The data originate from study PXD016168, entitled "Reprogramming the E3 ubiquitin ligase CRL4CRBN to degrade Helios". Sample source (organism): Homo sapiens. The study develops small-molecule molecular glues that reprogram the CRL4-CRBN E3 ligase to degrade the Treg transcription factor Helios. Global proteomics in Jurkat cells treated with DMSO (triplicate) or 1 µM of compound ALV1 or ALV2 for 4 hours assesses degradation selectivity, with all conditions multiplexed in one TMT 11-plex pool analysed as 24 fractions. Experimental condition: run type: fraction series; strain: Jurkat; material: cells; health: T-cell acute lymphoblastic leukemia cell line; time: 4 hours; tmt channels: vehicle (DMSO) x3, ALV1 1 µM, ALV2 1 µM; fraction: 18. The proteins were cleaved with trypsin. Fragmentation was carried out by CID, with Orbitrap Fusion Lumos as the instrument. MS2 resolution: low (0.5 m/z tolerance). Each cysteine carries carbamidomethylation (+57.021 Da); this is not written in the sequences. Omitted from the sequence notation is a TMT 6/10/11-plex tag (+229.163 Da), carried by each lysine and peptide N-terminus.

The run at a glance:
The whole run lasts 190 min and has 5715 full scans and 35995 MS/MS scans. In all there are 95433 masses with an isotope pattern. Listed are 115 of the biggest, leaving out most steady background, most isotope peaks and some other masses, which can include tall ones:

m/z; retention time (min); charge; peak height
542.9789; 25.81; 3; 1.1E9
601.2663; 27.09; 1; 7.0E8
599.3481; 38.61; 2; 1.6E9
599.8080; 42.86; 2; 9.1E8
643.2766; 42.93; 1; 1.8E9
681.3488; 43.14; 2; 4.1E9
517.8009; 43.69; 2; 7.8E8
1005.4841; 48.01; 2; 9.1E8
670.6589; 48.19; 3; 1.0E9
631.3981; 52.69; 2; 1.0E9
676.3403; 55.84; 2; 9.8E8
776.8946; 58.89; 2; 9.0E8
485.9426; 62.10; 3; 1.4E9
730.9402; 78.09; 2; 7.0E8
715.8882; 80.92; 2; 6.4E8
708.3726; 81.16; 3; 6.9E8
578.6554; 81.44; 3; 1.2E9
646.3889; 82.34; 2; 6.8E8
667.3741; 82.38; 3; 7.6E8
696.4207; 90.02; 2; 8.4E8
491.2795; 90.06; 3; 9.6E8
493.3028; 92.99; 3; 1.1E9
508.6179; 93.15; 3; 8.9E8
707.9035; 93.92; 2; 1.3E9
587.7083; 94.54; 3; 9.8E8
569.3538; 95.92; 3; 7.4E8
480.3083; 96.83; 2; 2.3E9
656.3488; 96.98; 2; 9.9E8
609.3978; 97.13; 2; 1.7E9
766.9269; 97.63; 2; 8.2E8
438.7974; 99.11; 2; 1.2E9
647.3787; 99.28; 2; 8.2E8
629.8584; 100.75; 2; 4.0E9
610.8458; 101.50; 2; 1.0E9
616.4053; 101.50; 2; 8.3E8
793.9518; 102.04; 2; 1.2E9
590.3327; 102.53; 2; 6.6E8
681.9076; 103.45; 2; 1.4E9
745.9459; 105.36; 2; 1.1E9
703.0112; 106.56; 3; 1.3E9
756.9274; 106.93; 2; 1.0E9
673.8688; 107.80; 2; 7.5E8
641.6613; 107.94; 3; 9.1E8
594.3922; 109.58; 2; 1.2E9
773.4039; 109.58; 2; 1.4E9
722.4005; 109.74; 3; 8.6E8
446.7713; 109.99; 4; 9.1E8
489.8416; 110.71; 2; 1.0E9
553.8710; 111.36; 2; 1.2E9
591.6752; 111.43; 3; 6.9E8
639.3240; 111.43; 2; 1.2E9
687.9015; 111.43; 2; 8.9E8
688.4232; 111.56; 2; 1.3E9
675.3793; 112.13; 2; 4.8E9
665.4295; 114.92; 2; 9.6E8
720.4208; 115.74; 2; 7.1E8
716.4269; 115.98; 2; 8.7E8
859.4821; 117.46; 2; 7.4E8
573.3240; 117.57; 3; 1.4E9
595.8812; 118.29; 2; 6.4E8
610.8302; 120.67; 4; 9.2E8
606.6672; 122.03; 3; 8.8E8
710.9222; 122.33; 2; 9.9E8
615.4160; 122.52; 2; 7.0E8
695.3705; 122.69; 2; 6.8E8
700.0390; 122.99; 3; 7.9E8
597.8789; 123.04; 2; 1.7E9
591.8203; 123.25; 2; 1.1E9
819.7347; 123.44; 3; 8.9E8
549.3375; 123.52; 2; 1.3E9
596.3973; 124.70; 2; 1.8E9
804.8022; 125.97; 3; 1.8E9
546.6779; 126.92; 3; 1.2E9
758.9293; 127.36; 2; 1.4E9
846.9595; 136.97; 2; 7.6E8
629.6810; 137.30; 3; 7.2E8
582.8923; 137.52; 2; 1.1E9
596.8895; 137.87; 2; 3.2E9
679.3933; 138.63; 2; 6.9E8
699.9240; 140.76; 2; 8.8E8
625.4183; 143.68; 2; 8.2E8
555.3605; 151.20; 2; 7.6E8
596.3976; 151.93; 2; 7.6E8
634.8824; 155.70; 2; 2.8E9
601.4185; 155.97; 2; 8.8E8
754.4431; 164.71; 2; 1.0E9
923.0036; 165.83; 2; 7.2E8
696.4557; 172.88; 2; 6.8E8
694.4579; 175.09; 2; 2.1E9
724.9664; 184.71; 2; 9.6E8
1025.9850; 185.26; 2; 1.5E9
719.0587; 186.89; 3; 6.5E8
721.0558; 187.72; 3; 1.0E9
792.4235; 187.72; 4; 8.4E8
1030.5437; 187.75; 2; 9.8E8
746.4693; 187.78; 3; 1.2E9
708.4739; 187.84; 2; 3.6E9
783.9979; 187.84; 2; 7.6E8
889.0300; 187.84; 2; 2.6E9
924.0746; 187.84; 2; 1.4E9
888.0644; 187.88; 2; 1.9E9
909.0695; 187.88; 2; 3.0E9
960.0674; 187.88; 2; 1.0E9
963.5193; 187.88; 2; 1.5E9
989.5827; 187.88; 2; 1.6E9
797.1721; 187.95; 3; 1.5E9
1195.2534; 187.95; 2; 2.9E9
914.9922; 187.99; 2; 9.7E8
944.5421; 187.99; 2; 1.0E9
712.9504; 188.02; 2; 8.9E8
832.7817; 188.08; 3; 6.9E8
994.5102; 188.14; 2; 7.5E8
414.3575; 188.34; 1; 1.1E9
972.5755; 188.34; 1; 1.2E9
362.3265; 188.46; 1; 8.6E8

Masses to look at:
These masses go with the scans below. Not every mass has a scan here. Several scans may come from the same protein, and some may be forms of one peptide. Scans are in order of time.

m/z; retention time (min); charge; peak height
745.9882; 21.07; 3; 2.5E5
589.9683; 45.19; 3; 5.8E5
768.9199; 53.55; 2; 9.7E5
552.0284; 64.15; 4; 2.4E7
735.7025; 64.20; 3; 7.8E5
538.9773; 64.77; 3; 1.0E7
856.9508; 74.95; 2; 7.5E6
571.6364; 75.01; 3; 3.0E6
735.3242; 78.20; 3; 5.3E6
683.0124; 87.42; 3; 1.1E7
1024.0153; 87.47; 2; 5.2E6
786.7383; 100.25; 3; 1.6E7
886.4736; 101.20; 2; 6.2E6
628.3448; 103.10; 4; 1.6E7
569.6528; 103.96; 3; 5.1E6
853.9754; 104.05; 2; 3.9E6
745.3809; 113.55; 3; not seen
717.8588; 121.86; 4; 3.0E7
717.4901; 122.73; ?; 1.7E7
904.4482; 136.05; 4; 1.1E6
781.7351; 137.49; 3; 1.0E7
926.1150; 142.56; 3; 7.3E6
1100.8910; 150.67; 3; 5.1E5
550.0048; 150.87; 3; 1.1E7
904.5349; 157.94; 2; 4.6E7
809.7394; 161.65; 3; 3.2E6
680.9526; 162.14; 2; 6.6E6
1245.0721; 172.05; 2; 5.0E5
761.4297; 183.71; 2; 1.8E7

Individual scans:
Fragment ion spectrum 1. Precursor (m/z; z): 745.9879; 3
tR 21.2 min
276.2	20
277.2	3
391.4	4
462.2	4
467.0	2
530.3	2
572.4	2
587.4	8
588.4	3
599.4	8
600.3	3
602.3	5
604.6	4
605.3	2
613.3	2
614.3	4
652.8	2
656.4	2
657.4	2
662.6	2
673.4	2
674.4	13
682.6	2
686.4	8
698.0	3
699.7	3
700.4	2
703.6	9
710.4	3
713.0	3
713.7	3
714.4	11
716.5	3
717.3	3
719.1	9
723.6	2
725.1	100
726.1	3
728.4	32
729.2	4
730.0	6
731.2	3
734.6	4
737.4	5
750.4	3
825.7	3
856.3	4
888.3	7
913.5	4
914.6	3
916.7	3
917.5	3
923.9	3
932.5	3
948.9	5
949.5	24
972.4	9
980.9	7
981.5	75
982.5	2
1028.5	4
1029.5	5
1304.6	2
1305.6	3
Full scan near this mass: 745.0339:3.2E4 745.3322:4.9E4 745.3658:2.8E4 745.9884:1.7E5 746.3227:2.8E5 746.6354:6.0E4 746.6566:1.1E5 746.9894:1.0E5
Peak identities:
y2 +TR	276.2
y3 +D	391.4
y4 +A	462.2
y5 +H	599.4
y8 +SM[Oxidation]V	932.5
y8^2+	467.0
b3 +NQD	587.4
b4 +Y	750.4
b5 +Y	913.5
b6 +D	1028.5
b8 +M[Oxidation]E	1304.6
b8^2+	652.8
b14^2+	980.9
b3 13C	588.4
y5 13C	600.3
Putative peptide: NQDYYDM[Oxidation]ESM[Oxidation]VHADTR, confident

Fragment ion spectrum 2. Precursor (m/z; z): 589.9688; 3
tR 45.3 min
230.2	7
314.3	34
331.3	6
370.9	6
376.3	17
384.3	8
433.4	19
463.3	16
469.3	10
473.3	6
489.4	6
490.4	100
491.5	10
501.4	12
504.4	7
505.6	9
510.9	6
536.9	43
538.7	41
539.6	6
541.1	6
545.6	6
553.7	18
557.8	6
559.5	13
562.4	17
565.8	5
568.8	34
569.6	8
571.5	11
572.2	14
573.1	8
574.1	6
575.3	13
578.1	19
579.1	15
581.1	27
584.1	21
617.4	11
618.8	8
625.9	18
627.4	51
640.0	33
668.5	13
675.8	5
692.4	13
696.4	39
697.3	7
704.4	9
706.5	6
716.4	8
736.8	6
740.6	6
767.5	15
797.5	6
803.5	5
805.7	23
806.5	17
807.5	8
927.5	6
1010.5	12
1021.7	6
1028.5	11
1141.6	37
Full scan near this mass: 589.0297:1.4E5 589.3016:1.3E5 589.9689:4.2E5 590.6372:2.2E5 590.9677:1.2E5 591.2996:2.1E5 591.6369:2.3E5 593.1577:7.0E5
Peak identities:
y1 +K	376.3
y2 +G	433.4
y3 +G	490.4
y4 +H	627.4
y4^2+	314.3
y5 +L	740.6
y5^2+	370.9
y7^2+ +CT	501.4
y8^2+ +A	536.9
y10^2+ +YN[Deamidated]	675.8
y11^2+ +G	704.4
b4	696.4
b5 +A	767.5
b6 +C	927.5
b7 +T	1028.5
b8 +L	1141.6
b8^2+	571.5
b9^2+ +H	640.0
b10^2+ +G	668.5
y3-17	473.3
b7-18	1010.5
b8-18^2+	562.4
p-18^3+	584.1
y3 13C	491.5
b4 13C	697.3
Putative peptide: MGYN[Deamidated]ACTLHGGK, confident

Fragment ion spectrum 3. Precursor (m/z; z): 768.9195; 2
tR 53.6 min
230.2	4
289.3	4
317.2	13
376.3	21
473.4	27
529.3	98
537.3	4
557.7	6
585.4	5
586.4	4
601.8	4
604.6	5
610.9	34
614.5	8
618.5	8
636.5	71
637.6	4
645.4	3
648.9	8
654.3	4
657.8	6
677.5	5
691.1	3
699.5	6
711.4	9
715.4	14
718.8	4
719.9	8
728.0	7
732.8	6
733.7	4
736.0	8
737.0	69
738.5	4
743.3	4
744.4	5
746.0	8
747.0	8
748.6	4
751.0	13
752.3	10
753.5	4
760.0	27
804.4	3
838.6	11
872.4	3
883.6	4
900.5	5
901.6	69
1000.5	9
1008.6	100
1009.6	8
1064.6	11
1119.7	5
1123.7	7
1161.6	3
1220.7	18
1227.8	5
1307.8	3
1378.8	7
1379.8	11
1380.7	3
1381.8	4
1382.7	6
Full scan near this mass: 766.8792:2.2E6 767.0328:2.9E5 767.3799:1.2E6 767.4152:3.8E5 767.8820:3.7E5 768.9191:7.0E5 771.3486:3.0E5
Peak identities:
y1 +K	376.3
y2 +P	473.4
y3 +Y	636.5
y5 +SD	838.6
y7 +GI	1008.6
y8 +N[Deamidated]	1123.7
y9 +P	1220.7
y9^2+	610.9
b1 +S	317.2
b3 +PN[Deamidated]	529.3
b4 +G	586.4
b5 +I	699.5
b7 +SD	901.6
b8 +Y	1064.6
b9 +P	1161.6
y3-18	618.5
b7-18	883.6
a1	289.3
p-18^2+	760.0
y3 13C	637.6
y7 13C	1009.6
Putative peptide: SPN[Deamidated]GISDYPK, confident

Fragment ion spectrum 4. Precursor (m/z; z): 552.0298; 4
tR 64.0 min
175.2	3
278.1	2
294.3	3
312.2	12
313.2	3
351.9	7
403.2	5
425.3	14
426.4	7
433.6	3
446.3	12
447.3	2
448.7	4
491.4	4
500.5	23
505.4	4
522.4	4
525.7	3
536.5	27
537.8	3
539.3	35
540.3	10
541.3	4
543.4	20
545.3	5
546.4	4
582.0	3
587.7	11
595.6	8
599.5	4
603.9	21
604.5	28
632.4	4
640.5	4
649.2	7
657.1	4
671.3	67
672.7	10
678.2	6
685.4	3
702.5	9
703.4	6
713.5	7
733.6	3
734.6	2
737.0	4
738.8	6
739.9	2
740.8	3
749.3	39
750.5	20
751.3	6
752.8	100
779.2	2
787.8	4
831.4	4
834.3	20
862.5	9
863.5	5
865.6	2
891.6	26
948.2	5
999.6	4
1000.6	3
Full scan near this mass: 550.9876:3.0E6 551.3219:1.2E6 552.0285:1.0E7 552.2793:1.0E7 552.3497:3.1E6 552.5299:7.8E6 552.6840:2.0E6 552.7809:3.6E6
Peak identities:
y1 +R	175.2
y2 +H	312.2
y3 +I	425.3
y4 +N	539.3
y5 +Y	702.5
y6 +Y	865.6
y9^2+ +PPF	603.9
y10^2+ +H	672.7
y11^2+ +E	737.0
y14^3+ +VST	587.7
b2 +TD	446.3
b3 +V	545.3
b4 +S	632.4
b5 +T	733.6
b6 +E	862.5
b7 +H	999.6
b7^2+	500.5
b10^2+ +PPF	671.3
b11^2+ +Y	752.8
b12^2+ +Y	834.3
y4-17	522.4
b2 13C	447.3
y4 13C	540.3
b6 13C	863.5
b7 13C	1000.6
Putative peptide: TDVSTEHPPFYYNIHR, confident

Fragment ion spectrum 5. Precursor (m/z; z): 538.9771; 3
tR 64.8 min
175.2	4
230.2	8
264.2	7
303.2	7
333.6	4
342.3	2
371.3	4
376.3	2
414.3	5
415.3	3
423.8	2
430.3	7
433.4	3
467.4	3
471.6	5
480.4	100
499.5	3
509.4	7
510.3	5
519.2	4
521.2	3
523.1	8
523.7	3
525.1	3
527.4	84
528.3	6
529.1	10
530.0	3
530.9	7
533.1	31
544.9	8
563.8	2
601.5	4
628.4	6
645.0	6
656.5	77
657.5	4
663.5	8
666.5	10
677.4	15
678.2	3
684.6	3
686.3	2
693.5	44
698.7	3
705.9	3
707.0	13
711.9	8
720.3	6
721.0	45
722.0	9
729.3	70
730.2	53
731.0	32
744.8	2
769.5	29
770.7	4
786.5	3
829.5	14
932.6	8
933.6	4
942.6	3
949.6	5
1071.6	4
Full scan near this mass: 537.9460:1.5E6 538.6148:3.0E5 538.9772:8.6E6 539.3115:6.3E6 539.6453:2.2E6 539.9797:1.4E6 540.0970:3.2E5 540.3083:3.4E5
Peak identities:
y1 +R	175.2
y4 +PAS	430.3
y8^2+	480.4
y10^2+ +IE	601.5
y11^2+ +S	645.0
b2 +PS	414.3
b4 +IE	656.5
b5 +I	769.5
b6 +Y	932.6
b10^2+	677.4
b11^2+ +S	721.0
y6-17	666.5
y7-17	829.5
y8-17	942.6
b11-18^2+	711.9
a3	499.5
a4	628.4
y5 or b3	527.4
y9^2+ or b7^2+	544.9
p-18^3+	533.1
b4 13C	657.5
b5 13C	770.7
b6 13C	933.6
Putative peptide: PSIEIYRPPASR, confident

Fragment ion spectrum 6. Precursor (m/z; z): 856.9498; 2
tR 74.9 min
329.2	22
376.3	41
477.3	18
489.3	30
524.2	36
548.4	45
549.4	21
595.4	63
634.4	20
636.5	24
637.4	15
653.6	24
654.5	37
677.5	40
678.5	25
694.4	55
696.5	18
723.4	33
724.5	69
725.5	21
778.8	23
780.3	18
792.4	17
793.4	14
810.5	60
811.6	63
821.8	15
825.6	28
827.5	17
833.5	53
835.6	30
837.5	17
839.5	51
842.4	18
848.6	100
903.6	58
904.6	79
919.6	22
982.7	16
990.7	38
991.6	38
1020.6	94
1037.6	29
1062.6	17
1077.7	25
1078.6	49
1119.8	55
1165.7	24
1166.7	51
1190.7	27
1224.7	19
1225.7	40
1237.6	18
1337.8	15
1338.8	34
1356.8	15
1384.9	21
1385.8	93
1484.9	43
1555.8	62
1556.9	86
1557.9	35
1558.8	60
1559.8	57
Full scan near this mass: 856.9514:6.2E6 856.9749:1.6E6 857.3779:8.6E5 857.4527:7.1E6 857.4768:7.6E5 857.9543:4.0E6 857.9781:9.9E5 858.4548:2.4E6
Peak identities:
y1 +K	376.3
y2 +T	477.3
y3 +A	548.4
y4 +E	677.5
y6 +PE	903.6
y7 +S	990.7
y8 +S	1077.7
y9 +F	1224.7
y10 +C	1384.9
b2 +VC	489.3
b3 +F	636.5
b4 +S	723.4
b5 +S	810.5
b8 +PEE	1165.7
b10 +AT	1337.8
b5-18	792.4
y3 13C	549.4
Putative peptide: VCFSSPEEATK, confident

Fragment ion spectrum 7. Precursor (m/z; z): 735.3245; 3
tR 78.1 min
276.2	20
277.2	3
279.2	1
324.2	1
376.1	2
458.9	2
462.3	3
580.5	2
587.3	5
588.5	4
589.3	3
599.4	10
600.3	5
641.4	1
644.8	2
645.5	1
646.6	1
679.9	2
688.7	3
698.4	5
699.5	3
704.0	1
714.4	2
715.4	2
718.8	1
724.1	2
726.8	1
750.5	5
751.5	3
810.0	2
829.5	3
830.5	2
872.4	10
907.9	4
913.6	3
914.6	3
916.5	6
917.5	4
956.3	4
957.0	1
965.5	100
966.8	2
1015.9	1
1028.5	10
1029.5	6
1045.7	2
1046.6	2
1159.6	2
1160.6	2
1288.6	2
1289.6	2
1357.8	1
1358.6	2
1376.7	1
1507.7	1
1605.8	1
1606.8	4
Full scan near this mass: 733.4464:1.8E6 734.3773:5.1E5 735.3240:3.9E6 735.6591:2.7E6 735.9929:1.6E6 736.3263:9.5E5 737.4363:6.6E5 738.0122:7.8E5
Compared with scan 1, the neutral mass is about 31.99 Da lighter. Recurring here: that scan's b3, b4, b5, b6, y2, y4 and y5.
Peak identities:
y2 +TR	276.2
y4 +AD	462.3
y5 +H	599.4
y6 +V	698.4
y7 +M	829.5
y8 +S	916.5
y8^2+	458.9
y9 +E	1045.7
b3 +NQD	587.3
b4 +Y	750.5
b5 +Y	913.6
b6 +D	1028.5
b7 +M	1159.6
b8 +E	1288.6
b8^2+	644.8
b11 +SMV	1605.8
b12^2+ +H	872.4
y5 13C	600.3
y6 13C	699.5
b4 13C	751.5
y7 13C	830.5
y8 13C	917.5
b6 13C	1029.5
y9 13C	1046.6
b7 13C	1160.6
Putative peptide: NQDYYDMESMVHADTR, confident

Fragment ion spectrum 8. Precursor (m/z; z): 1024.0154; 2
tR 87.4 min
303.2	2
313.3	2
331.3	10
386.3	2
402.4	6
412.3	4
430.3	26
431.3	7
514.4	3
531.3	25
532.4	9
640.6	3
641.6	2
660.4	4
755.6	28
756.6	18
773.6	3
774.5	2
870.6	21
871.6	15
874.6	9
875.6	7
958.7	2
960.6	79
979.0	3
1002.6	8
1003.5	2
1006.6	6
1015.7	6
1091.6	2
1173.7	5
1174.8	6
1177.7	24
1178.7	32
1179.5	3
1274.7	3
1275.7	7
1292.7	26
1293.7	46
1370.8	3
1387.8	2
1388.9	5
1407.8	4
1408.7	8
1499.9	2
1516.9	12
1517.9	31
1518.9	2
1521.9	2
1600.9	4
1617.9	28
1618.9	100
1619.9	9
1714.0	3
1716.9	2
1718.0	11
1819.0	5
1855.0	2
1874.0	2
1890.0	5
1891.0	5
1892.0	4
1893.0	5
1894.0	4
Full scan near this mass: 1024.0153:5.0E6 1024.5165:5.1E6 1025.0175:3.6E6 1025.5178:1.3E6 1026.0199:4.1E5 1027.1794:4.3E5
Peak identities:
y4	531.3
y5 +E	660.4
y6 +L	773.6
y7 +T	874.6
y10 +SSE	1177.7
y11 +D	1292.7
y12 +D	1407.8
y14 +PI	1617.9
y15 +V	1716.9
b1 +T	331.3
b2 +V	430.3
b4 +PI	640.6
b5 +D	755.6
b6 +D	870.6
b9 +SSE	1173.7
b11 +TL	1387.8
b12 +E	1516.9
y4-17	514.4
y11-17	1275.7
y14-17	1600.9
b2-18	412.3
b11-17	1370.8
b15-18	1855.0
a1	303.2
a2	402.4
b2 13C	431.3
y4 13C	532.4
y6 13C	774.5
Putative peptide: TVPIDDSSETLEPVCR, confident

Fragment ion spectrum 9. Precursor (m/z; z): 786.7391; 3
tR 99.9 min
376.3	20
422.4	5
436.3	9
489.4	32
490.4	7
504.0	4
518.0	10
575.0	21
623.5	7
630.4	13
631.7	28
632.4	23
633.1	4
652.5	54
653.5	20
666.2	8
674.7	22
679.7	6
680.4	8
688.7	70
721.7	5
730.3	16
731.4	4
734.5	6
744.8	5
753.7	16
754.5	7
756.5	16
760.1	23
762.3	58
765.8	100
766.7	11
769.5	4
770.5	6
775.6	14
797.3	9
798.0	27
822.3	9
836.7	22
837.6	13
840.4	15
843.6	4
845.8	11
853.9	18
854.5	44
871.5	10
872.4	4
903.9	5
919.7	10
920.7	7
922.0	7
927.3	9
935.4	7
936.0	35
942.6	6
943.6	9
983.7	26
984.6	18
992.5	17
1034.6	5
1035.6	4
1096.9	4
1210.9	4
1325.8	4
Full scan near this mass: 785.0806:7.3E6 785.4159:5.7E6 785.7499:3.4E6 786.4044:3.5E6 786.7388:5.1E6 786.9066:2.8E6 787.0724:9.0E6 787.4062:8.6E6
Peak identities:
y1 +K	376.3
y2 +L	489.4
y3 +Y	652.5
y4 +L	765.8
y5 +A	836.7
y6 +M[Oxidation]	983.7
y7 +I	1096.9
y8 +N	1210.9
b4	734.5
b5 +H	871.5
b5^2+	436.3
b6 +Y	1034.6
b6^2+	518.0
b7^2+ +N	575.0
b8^2+ +N	631.7
b9^2+ +I	688.7
b10^2+ +M[Oxidation]	762.3
b11^2+ +A	797.3
b12^2+ +L	853.9
y2 13C	490.4
y3 13C	653.5
y4 13C	766.7
y5 13C	837.6
b5 13C	872.4
y6 13C	984.6
b6 13C	1035.6
Putative peptide: TECNHYNNIM[Oxidation]ALYLK, confident

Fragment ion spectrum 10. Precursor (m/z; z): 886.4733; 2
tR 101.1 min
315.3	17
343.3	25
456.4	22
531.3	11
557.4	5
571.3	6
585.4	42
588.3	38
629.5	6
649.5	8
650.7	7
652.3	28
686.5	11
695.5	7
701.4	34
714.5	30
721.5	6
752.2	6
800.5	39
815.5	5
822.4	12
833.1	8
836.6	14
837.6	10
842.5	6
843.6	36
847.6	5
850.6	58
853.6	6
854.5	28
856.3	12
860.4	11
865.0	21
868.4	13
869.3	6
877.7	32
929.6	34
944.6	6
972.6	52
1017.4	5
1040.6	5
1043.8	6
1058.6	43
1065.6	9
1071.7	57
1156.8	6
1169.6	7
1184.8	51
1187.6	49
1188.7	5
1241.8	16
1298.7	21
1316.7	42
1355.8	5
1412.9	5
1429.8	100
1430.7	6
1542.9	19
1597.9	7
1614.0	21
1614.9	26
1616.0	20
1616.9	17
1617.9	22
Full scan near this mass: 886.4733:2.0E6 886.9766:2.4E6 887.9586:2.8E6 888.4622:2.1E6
Peak identities:
y6	531.3
y7 +G	588.3
y8 +L	701.4
y9 +V	800.5
y10 +E	929.6
y11 +E	1058.6
y12 +E	1187.6
y13 +E	1316.7
y14 +L	1429.8
b1 +I	343.3
b2 +L	456.4
b3 +E	585.4
b4 +E	714.5
b5 +E	843.6
b6 +E	972.6
b7 +V	1071.7
b8 +L	1184.8
b9 +G	1241.8
b11 +GG	1355.8
b12 +G	1412.9
b14 +QG	1597.9
y7-17	571.3
y11-18	1040.6
y12-18	1169.6
a1	315.3
a3	557.4
a4	686.5
a5	815.5
a6	944.6
a8	1156.8
b10 or y13-18	1298.7
p-18^2+	877.7
y12 13C	1188.7
y14 13C	1430.7
Putative peptide: ILEEEEVLGGGGQGR, confident

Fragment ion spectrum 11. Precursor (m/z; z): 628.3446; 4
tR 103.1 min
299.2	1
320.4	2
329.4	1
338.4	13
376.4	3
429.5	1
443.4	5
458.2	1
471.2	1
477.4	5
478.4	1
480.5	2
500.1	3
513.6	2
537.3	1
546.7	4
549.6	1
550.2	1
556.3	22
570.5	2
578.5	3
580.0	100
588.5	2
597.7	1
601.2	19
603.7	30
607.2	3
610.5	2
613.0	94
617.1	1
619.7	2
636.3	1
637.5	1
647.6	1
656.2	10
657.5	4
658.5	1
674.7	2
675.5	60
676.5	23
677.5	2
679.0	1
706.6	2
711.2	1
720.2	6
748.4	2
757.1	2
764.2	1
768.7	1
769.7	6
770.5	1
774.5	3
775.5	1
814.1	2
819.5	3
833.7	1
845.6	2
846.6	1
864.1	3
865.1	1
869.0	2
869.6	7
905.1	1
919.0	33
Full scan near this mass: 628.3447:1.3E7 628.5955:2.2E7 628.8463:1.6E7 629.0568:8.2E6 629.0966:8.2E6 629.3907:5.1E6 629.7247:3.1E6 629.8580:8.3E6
Peak identities:
y1 +K	376.4
y2 +T	477.4
y3 +T	578.5
y4 +P	675.5
y4^2+	338.4
y5 +V	774.5
y10^2+	656.2
y12^2+ +SD	757.1
b5^2+	443.4
b8^2+ +ISD	601.2
b12^3+	556.3
b13^2+ +A	869.0
b13^3+	580.0
b14^3+ +V	613.0
y4-18	657.5
y2 13C	478.4
y4-18 13C	658.5
y4 13C	676.5
y5 13C	775.5
Putative peptide: GQWFHISDTHVQAVPTTK, confident

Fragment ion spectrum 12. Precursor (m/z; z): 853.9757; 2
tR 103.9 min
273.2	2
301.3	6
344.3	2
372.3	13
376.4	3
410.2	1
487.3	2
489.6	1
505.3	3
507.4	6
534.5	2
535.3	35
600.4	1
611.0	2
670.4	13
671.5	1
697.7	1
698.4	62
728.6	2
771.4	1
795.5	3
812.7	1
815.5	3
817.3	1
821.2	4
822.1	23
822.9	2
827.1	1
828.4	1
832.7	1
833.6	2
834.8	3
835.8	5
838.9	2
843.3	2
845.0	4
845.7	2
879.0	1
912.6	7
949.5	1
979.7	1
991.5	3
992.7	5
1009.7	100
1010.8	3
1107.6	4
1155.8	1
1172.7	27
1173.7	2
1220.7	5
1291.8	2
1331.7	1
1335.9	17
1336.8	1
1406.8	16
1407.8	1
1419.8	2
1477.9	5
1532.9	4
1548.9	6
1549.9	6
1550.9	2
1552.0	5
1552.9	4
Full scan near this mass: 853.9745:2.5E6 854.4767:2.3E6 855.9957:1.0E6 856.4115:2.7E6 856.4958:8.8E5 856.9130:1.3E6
Peak identities:
y4	487.3
y6 +QI	728.6
y7 +S	815.5
y8 +P	912.6
y9 +P	1009.7
y9^2+	505.3
y10 +Y	1172.7
y11 +Y	1335.9
y12 +A	1406.8
b1 +A	301.3
b2 +A	372.3
b3 +Y	535.3
b4 +Y	698.4
b5 +P	795.5
b8 +PSQ	1107.6
b9 +I	1220.7
b10 +A	1291.8
b11 +Q	1419.8
b12 +L	1532.9
y9-17	992.7
a1	273.2
a3	507.4
a4	670.4
p-18^2+	845.0
y9 13C	1010.8
y10 13C	1173.7
y11 13C	1336.8
y12 13C	1407.8
Putative peptide: AAYYPPSQIAQLR, confident

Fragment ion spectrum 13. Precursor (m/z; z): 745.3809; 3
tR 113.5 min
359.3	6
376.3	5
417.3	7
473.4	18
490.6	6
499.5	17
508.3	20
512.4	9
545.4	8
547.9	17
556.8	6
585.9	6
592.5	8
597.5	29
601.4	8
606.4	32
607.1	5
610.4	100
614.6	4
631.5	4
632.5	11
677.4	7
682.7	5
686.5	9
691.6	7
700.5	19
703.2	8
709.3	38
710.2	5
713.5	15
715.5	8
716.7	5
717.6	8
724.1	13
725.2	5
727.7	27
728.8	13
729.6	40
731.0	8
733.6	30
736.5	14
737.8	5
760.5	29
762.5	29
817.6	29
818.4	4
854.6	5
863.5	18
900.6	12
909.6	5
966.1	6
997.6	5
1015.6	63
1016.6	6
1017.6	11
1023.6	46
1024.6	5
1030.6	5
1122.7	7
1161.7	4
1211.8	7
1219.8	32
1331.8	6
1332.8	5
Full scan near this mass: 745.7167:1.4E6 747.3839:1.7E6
Peak identities:
y3 +LER	417.3
y6 +PTF	762.5
y7 +T	863.5
y8 +C	1023.6
y8^2+	512.4
y9 +V	1122.7
y10 +P	1219.8
y10^2+	610.4
y12^2+ +PT	709.3
b3 +TVD	545.4
b4 +S	632.5
b5 +Q	760.5
b6 +G	817.6
b8 +PT	1015.6
b8^2+	508.3
b9^2+ +P	556.8
b10 +V	1211.8
b10^2+	606.4
b11^2+ +C	686.5
b15^2+	909.6
b16^2+ +L	966.1
b17^2+ +E	1030.6
y12-18^2+	700.5
b8-18	997.6
b9-18^2+	547.9
b10-18^2+	597.5
b11-18^2+	677.4
b15-18^2+	900.6
b6 13C	818.4
b8 13C	1016.6
y8 13C	1024.6
Putative peptide: TVDSQGPTPVCTPTFLER, confident

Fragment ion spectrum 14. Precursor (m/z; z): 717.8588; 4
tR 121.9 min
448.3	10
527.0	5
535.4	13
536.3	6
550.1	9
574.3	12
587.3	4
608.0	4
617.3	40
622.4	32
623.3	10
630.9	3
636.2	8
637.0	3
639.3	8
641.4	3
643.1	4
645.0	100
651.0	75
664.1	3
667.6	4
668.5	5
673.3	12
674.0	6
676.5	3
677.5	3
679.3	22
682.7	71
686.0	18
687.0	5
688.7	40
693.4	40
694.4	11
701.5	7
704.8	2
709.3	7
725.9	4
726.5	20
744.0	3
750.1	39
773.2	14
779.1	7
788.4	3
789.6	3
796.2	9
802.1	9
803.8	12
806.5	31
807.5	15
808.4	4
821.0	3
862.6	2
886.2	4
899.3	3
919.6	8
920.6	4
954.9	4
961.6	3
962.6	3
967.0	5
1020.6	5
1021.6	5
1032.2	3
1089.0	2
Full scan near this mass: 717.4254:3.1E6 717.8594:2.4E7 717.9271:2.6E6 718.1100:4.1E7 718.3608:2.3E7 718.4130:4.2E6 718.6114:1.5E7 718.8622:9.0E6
Peak identities:
y4	448.3
y5 +S	535.4
y6 +S	622.4
y7 +A	693.4
y8 +L	806.5
y9 +I	919.6
y10 +T	1020.6
b3 +DEI	587.3
b5 +FQ	862.6
b6 +V	961.6
b7^2+ +H	550.1
b11^2+	803.8
b12^3+ +N	574.3
b13^3+ +E	617.3
b14^3+ +T	651.0
b15^2+ +I	1032.2
b15^3+	688.7
y8-18	788.4
y6 13C	623.3
y7 13C	694.4
y8 13C	807.5
y9 13C	920.6
Putative peptide: DEIFQVHWSPHNETILASSGTDR, confident

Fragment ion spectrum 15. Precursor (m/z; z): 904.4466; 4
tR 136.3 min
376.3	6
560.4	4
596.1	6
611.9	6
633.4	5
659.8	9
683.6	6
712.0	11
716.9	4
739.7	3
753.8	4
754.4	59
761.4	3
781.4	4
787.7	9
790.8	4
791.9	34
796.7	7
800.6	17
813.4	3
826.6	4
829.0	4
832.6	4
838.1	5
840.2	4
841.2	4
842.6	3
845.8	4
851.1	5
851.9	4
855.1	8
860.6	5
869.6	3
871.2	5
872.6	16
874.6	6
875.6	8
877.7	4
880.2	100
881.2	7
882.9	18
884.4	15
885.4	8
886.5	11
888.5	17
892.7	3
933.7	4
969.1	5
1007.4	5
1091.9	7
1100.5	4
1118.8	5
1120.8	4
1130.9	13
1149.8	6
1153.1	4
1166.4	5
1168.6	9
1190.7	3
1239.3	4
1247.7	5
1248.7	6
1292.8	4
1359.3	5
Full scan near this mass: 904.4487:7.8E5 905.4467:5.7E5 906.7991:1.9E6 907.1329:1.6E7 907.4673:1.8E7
Peak identities:
y1 +K	376.3
y5	800.6
y19^2+	1248.7
b5	683.6
b6 +I	796.7
b7 +H	933.7
b10 +GEA	1190.7
b14^2+	855.1
b16^2+ +LD	969.1
y6-98	869.6
y21-98^2+	1292.8
b23-98^2+	1359.3
y9^2+ or b11^2+	659.8
p-98^4+	880.2
Putative peptide: LGLAVIHGEAQCTELDMDDGRHS[Phospho]PPMVK, fairly confident

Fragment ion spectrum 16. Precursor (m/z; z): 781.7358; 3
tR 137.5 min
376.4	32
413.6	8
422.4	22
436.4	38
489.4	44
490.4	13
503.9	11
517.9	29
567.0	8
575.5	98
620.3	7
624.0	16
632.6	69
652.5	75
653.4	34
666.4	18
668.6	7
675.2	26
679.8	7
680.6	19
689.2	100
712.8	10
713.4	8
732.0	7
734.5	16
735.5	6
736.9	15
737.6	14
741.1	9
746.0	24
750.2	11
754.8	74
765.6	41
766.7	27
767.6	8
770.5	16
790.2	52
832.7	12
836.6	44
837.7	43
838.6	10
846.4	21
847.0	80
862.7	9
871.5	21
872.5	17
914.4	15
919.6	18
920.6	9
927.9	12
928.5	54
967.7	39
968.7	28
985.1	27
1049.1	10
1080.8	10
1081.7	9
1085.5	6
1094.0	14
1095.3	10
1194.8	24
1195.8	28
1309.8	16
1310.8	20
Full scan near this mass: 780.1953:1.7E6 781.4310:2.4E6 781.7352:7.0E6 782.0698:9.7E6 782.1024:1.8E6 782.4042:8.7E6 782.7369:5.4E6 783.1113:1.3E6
Compared with scan 9, the neutral mass is about 15.01 Da lighter. Recurring here: scan 9's b6^2+, b7^2+, b9^2+, y1, y2, y3, y4 and y5. Shifted by that mass, divided by the ion's charge: scan 9's b10^2+ to 754.8, b11^2+ to 790.2, b12^2+ to 846.4.
Peak identities:
y1 +K	376.4
y2 +L	489.4
y3 +Y	652.5
y4 +L	765.6
y5 +A	836.6
y6 +M	967.7
y7 +I	1080.8
y8 +N	1194.8
y9 +N[Deamidated]	1309.8
y10^2+ +Y	736.9
y12^2+ +NH	862.7
b3 +TEC	620.3
b4 +N	734.5
b5 +H	871.5
b5^2+	436.4
b6^2+ +Y	517.9
b7^2+ +N[Deamidated]	575.5
b8^2+ +N	632.6
b9^2+ +I	689.2
b10^2+ +M	754.8
b11^2+ +A	790.2
b12^2+ +L	846.4
b13^2+ +Y	927.9
b9-18^2+	679.8
y2 13C	490.4
y3 13C	653.4
b4 13C	735.5
y6 13C	968.7
Putative peptide: TECNHYN[Deamidated]NIMALYLK, leaning or TECNHYNN[Deamidated]IMALYLK, doubtful
These differ only in where the modification sits.

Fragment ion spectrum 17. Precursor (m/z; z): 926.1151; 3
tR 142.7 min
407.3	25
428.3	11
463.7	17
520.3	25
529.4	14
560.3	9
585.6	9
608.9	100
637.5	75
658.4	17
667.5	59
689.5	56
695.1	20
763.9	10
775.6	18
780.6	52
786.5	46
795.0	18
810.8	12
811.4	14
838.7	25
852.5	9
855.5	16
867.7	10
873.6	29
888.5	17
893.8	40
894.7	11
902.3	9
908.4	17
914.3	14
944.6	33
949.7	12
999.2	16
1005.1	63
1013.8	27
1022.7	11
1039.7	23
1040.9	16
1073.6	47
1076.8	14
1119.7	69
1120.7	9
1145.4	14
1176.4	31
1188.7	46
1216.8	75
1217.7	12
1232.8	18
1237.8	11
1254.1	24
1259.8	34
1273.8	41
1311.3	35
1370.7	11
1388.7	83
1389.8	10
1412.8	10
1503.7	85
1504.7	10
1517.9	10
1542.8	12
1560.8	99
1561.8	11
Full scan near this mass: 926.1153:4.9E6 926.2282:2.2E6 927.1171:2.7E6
Peak identities:
y4	407.3
y5 +I	520.3
y6 +F	667.5
y7 +L	780.6
y8 +L	893.8
y9 +E	1022.7
y10 +P	1119.7
y11 +P	1216.8
y11^2+	608.9
y12 +G	1273.8
y12^2+	637.5
y13^2+ +D	695.1
y14 +E	1517.9
y15^2+ +A	795.0
y16^2+ +D	852.5
b3 +IGE	529.4
b4 +E	658.4
b5 +Q	786.5
b6 +S	873.6
b7 +A	944.6
b8 +E	1073.6
b9 +D	1188.7
b10 +A	1259.8
b12 +ED	1503.7
b13 +G	1560.8
b17^2+	999.2
b23^2+	1311.3
b6-18	855.5
b11-18	1370.7
b13-18	1542.8
b11 or y13	1388.7
y8 13C	894.7
y10 13C	1120.7
b12 13C	1504.7
b13 13C	1561.8
Putative peptide: IGEEQSAEDAEDGPPELLFIHGGH, confident

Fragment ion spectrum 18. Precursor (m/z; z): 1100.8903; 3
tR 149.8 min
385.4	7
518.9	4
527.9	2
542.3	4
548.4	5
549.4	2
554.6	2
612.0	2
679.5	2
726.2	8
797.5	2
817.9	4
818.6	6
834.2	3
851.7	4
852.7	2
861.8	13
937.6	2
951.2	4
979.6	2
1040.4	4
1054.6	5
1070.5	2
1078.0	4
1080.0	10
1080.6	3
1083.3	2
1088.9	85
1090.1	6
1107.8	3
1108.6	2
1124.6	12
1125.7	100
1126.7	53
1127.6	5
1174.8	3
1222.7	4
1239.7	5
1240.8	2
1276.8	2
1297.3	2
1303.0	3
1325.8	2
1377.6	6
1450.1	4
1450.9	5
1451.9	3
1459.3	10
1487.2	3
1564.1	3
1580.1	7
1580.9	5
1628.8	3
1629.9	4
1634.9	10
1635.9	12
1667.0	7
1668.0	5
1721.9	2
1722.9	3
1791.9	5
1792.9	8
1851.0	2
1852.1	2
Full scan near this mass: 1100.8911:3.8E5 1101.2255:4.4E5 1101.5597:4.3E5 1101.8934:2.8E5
Peak identities:
y3 +PIR	385.4
y4 +Y	548.4
y5 +M	679.5
y8 +QTA	979.6
y10 +PY	1239.7
y12 +PN	1450.9
y12^2+	726.2
y14 +PS	1634.9
y14^2+	817.9
y15 +S	1721.9
y15^2+	861.8
y19^2+	1088.9
y21^2+ +TA	1174.8
b8	1054.6
b9 +A	1125.7
b14	1667.0
b14^2+	834.2
b16 +PS	1851.0
b27^2+	1564.1
b9-18	1107.8
y4 13C	549.4
b9-18 13C	1108.6
b9 13C	1126.7
y10 13C	1240.8
y12 13C	1451.9
y14 13C	1635.9
b14 13C	1668.0
b16 13C	1852.1
Putative peptide: VPPTQSNTAPPPYSPSPNPYQTAMYPIR, fairly confident

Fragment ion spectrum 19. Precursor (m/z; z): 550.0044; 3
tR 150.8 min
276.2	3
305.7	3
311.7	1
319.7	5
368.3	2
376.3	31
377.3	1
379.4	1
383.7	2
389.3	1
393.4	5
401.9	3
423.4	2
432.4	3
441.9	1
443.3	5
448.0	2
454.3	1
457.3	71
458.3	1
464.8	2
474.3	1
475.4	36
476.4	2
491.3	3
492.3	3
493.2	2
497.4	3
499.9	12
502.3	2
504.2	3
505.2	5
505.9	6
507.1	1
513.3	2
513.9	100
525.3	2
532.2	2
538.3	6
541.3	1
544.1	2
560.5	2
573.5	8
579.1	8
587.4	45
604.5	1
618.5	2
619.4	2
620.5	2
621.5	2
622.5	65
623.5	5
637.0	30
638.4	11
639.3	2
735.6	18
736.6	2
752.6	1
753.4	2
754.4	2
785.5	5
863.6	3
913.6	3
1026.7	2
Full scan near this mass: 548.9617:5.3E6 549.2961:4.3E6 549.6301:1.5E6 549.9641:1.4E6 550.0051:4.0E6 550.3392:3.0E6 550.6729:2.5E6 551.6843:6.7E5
Peak identities:
y1 +K	376.3
y2 +V	475.4
y3 +F	622.5
y4 +I	735.6
y4^2+	368.3
y5 +Q	863.6
y5^2+	432.4
y6^2+ +F	505.9
b3 +SHA	525.3
b4 +I	638.4
b4^2+	319.7
b5 +F	785.5
b5^2+	393.4
b6 +Q	913.6
b7^2+ +I	513.9
b8^2+ +F	587.4
b9^2+ +V	637.0
b4-18	620.5
b6^2+ or y2-18	457.3
y1 13C	377.3
y2 13C	476.4
y3 13C	623.5
b4 13C	639.3
y4 13C	736.6
Putative peptide: SHAIFQIFVK, confident

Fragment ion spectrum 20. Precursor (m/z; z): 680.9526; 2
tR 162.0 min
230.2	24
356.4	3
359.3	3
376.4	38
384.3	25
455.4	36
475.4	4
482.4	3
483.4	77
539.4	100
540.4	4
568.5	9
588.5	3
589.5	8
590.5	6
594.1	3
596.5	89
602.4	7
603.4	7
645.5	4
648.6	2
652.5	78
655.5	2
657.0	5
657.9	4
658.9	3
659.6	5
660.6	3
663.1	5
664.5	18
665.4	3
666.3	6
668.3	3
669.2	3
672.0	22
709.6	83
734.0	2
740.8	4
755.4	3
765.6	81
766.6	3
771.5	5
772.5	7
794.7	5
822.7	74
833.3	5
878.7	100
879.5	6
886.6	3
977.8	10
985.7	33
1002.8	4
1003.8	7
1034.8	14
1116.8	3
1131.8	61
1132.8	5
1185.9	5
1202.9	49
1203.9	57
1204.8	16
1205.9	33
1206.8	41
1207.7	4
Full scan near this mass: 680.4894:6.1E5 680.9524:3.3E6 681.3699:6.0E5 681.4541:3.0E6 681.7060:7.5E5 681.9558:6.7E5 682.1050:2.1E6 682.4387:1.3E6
Peak identities:
y1 +K	376.4
y2 +Y	539.4
y3 +I	652.5
y4 +L	765.6
y5 +L	878.7
y6 +V	977.8
y7 +G	1034.8
b2 +PG	384.3
b3 +V	483.4
b4 +L	596.5
b5 +L	709.6
b6 +I	822.7
b7 +Y	985.7
y1-17	359.3
a2	356.4
a3	455.4
a4	568.5
a6	794.7
p-18^2+	672.0
y2 13C	540.4
y4 13C	766.6
y5 13C	879.5
Putative peptide: PGVLLIYK, confident

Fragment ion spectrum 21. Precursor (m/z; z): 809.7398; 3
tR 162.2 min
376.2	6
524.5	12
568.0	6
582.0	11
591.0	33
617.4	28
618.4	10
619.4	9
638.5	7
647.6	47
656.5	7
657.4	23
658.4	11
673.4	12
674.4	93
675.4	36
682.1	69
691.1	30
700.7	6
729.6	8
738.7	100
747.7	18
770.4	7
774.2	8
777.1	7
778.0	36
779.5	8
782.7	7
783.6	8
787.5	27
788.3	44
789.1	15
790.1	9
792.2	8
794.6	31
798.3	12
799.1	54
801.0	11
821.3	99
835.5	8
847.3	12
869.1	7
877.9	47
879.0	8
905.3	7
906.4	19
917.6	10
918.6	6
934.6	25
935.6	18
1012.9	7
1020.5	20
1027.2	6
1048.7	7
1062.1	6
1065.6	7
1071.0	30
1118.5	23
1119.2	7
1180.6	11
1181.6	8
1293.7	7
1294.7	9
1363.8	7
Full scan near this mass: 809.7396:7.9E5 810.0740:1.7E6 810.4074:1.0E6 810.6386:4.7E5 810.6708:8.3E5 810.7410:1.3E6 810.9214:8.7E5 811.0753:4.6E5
Peak identities:
y5	617.4
y6 +G	674.4
y7 +L	787.5
y8 +F	934.6
y9^2+ +L	524.5
y10^2+ +S	568.0
y12^2+ +DL	682.1
b5	835.5
b7 +TE	1065.6
b8 +D	1180.6
b8^2+	591.0
b9 +L	1293.7
b9^2+	647.6
b10^2+ +S	691.1
b11^2+ +L	747.7
b12^2+ +F	821.3
b13^2+ +L	877.9
b14^2+ +G	906.4
b17^2+ +NNT	1071.0
y6-18	656.5
y6-17	657.4
y7-17	770.4
y8-17	917.6
b7-17	1048.7
b9-18^2+	638.5
b11-18^2+	738.7
y5 13C	618.4
y6-17 13C	658.4
y6 13C	675.4
y8-17 13C	918.6
y8 13C	935.6
b8 13C	1181.6
Putative peptide: SQDQM[Oxidation]TEDLSLFLGNNTIR, confident

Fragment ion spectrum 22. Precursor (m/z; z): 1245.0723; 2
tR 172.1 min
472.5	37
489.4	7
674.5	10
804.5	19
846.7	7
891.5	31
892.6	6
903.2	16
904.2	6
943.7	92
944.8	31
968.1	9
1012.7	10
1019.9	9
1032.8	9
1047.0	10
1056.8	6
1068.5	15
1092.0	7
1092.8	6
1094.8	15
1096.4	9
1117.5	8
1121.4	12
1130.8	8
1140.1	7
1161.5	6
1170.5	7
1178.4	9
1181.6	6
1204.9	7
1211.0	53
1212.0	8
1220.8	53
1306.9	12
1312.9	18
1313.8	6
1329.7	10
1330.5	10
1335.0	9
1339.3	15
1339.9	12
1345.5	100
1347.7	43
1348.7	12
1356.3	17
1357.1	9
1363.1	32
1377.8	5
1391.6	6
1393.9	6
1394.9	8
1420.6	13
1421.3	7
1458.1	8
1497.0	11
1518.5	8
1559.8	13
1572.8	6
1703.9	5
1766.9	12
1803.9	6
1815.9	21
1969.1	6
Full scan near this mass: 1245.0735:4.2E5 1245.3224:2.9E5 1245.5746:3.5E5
Peak identities: no assignments
Putative peptide: unassigned

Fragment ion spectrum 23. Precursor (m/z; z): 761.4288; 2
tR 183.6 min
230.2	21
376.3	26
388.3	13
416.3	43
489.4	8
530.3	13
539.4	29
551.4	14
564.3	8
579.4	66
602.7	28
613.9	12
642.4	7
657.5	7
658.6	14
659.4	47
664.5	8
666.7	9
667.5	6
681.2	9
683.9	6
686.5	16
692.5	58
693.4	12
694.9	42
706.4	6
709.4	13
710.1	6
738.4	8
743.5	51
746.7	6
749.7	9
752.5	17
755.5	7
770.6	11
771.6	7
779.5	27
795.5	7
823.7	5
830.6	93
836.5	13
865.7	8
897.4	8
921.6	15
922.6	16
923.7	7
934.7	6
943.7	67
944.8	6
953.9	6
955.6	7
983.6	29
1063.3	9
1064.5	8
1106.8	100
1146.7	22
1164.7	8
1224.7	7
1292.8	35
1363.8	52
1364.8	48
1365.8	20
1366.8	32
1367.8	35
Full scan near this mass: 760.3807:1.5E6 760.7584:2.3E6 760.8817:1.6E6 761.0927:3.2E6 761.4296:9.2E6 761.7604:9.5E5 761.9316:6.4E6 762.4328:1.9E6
Peak identities:
y1 +K	376.3
y2 +Y	539.4
y3 +F	686.5
y4 +G	743.5
y5 +S	830.6
y6 +L	943.7
y7 +Y	1106.8
b1 +W	416.3
b2 +Y	579.4
b3 +L	692.5
b4 +S	779.5
b5 +G	836.5
b6 +F	983.6
b7 +Y	1146.7
a1	388.3
a2	551.4
a3	664.5
a6	955.6
p-18^2+	752.5
b3 13C	693.4
y6 13C	944.8
Putative peptide: WYLSGFYK, confident

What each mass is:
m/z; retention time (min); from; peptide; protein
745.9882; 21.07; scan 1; NQDYYDM[Oxidation]ESM[Oxidation]VHADTR; a variant or close relative of ZC3H14
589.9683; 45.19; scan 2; MGYN[Deamidated]ACTLHGGK; DDX23
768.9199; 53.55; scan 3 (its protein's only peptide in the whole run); SPN[Deamidated]GISDYPK; SENP2 (rests on one peptide)
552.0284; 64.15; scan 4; TDVSTEHPPFYYNIHR; TRMT1L
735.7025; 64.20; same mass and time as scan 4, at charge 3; TDVSTEHPPFYYNIHR; TRMT1L
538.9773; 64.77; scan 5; PSIEIYRPPASR; ZC3H14
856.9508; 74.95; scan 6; VCFSSPEEATK; PABPC1 (or a close relative)
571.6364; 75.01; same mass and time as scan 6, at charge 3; VCFSSPEEATK; PABPC1 (or a close relative)
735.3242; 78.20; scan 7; NQDYYDMESMVHADTR; a variant or close relative of ZC3H14
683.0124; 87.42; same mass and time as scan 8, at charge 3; TVPIDDSSETLEPVCR; USP16
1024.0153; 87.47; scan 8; TVPIDDSSETLEPVCR; USP16
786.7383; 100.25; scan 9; TECNHYNNIM[Oxidation]ALYLK; DDB1
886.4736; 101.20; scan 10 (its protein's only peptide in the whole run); ILEEEEVLGGGGQGR; PIK3C2B (rests on one peptide)
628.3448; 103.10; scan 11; GQWFHISDTHVQAVPTTK; USP16
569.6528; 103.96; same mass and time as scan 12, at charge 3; AAYYPPSQIAQLR; PABPC1
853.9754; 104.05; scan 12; AAYYPPSQIAQLR; PABPC1
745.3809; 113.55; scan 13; TVDSQGPTPVCTPTFLER; NIFK
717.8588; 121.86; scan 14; DEIFQVHWSPHNETILASSGTDR; RBBP7
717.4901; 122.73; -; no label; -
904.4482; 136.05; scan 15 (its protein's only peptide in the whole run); LGLAVIHGEAQCTELDMDDGRHS[Phospho]PPMVK; PRPSAP1 (rests on one peptide)
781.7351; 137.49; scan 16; TECNHYN[Deamidated]NIMALYLK (site uncertain); DDB1
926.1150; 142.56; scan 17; IGEEQSAEDAEDGPPELLFIHGGH; RBBP7
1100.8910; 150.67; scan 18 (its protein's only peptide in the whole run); VPPTQSNTAPPPYSPSPNPYQTAMYPIR; FAM168A (rests on one peptide)
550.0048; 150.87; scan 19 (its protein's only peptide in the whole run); SHAIFQIFVK; KIF18B (rests on one peptide)
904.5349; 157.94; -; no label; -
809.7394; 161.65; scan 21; SQDQM[Oxidation]TEDLSLFLGNNTIR; ZC3H14
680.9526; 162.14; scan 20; PGVLLIYK; OSBPL5 (or a close relative)
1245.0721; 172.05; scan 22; no label; -
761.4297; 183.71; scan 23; WYLSGFYK; OSBPL5 (or a close relative)

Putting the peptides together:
- Scans 1, 5, 7 and 21: 3 peptides of Zinc finger CCCH domain-containing protein 14 (ZC3H14, Q6PJT7) or of its close relatives.
- Scans 6 and 12: 2 peptides of Polyadenylate-binding protein 1 (PABPC1, P11940). These scans cover residues 338-348 and 420-432 of its 636 residues. 1 of the peptides could also come from a close relative.
- Scans 8 and 11: 2 peptides of Ubiquitin carboxyl-terminal hydrolase 16 (USP16, Q9Y5T5). These scans cover residues 10-25 and 791-808 of its 823 residues.
- Scans 14 and 17: 2 peptides of Histone-binding protein RBBP7 (RBBP7, Q16576). These scans cover residues 317-339 and 349-372 of its 425 residues.
- Scans 20 and 23: 2 peptides of Oxysterol-binding protein-related protein 5 (OSBPL5, Q9H0X9). These scans cover residues 151-158 and 432-439 of its 879 residues. Each could also come from a close relative.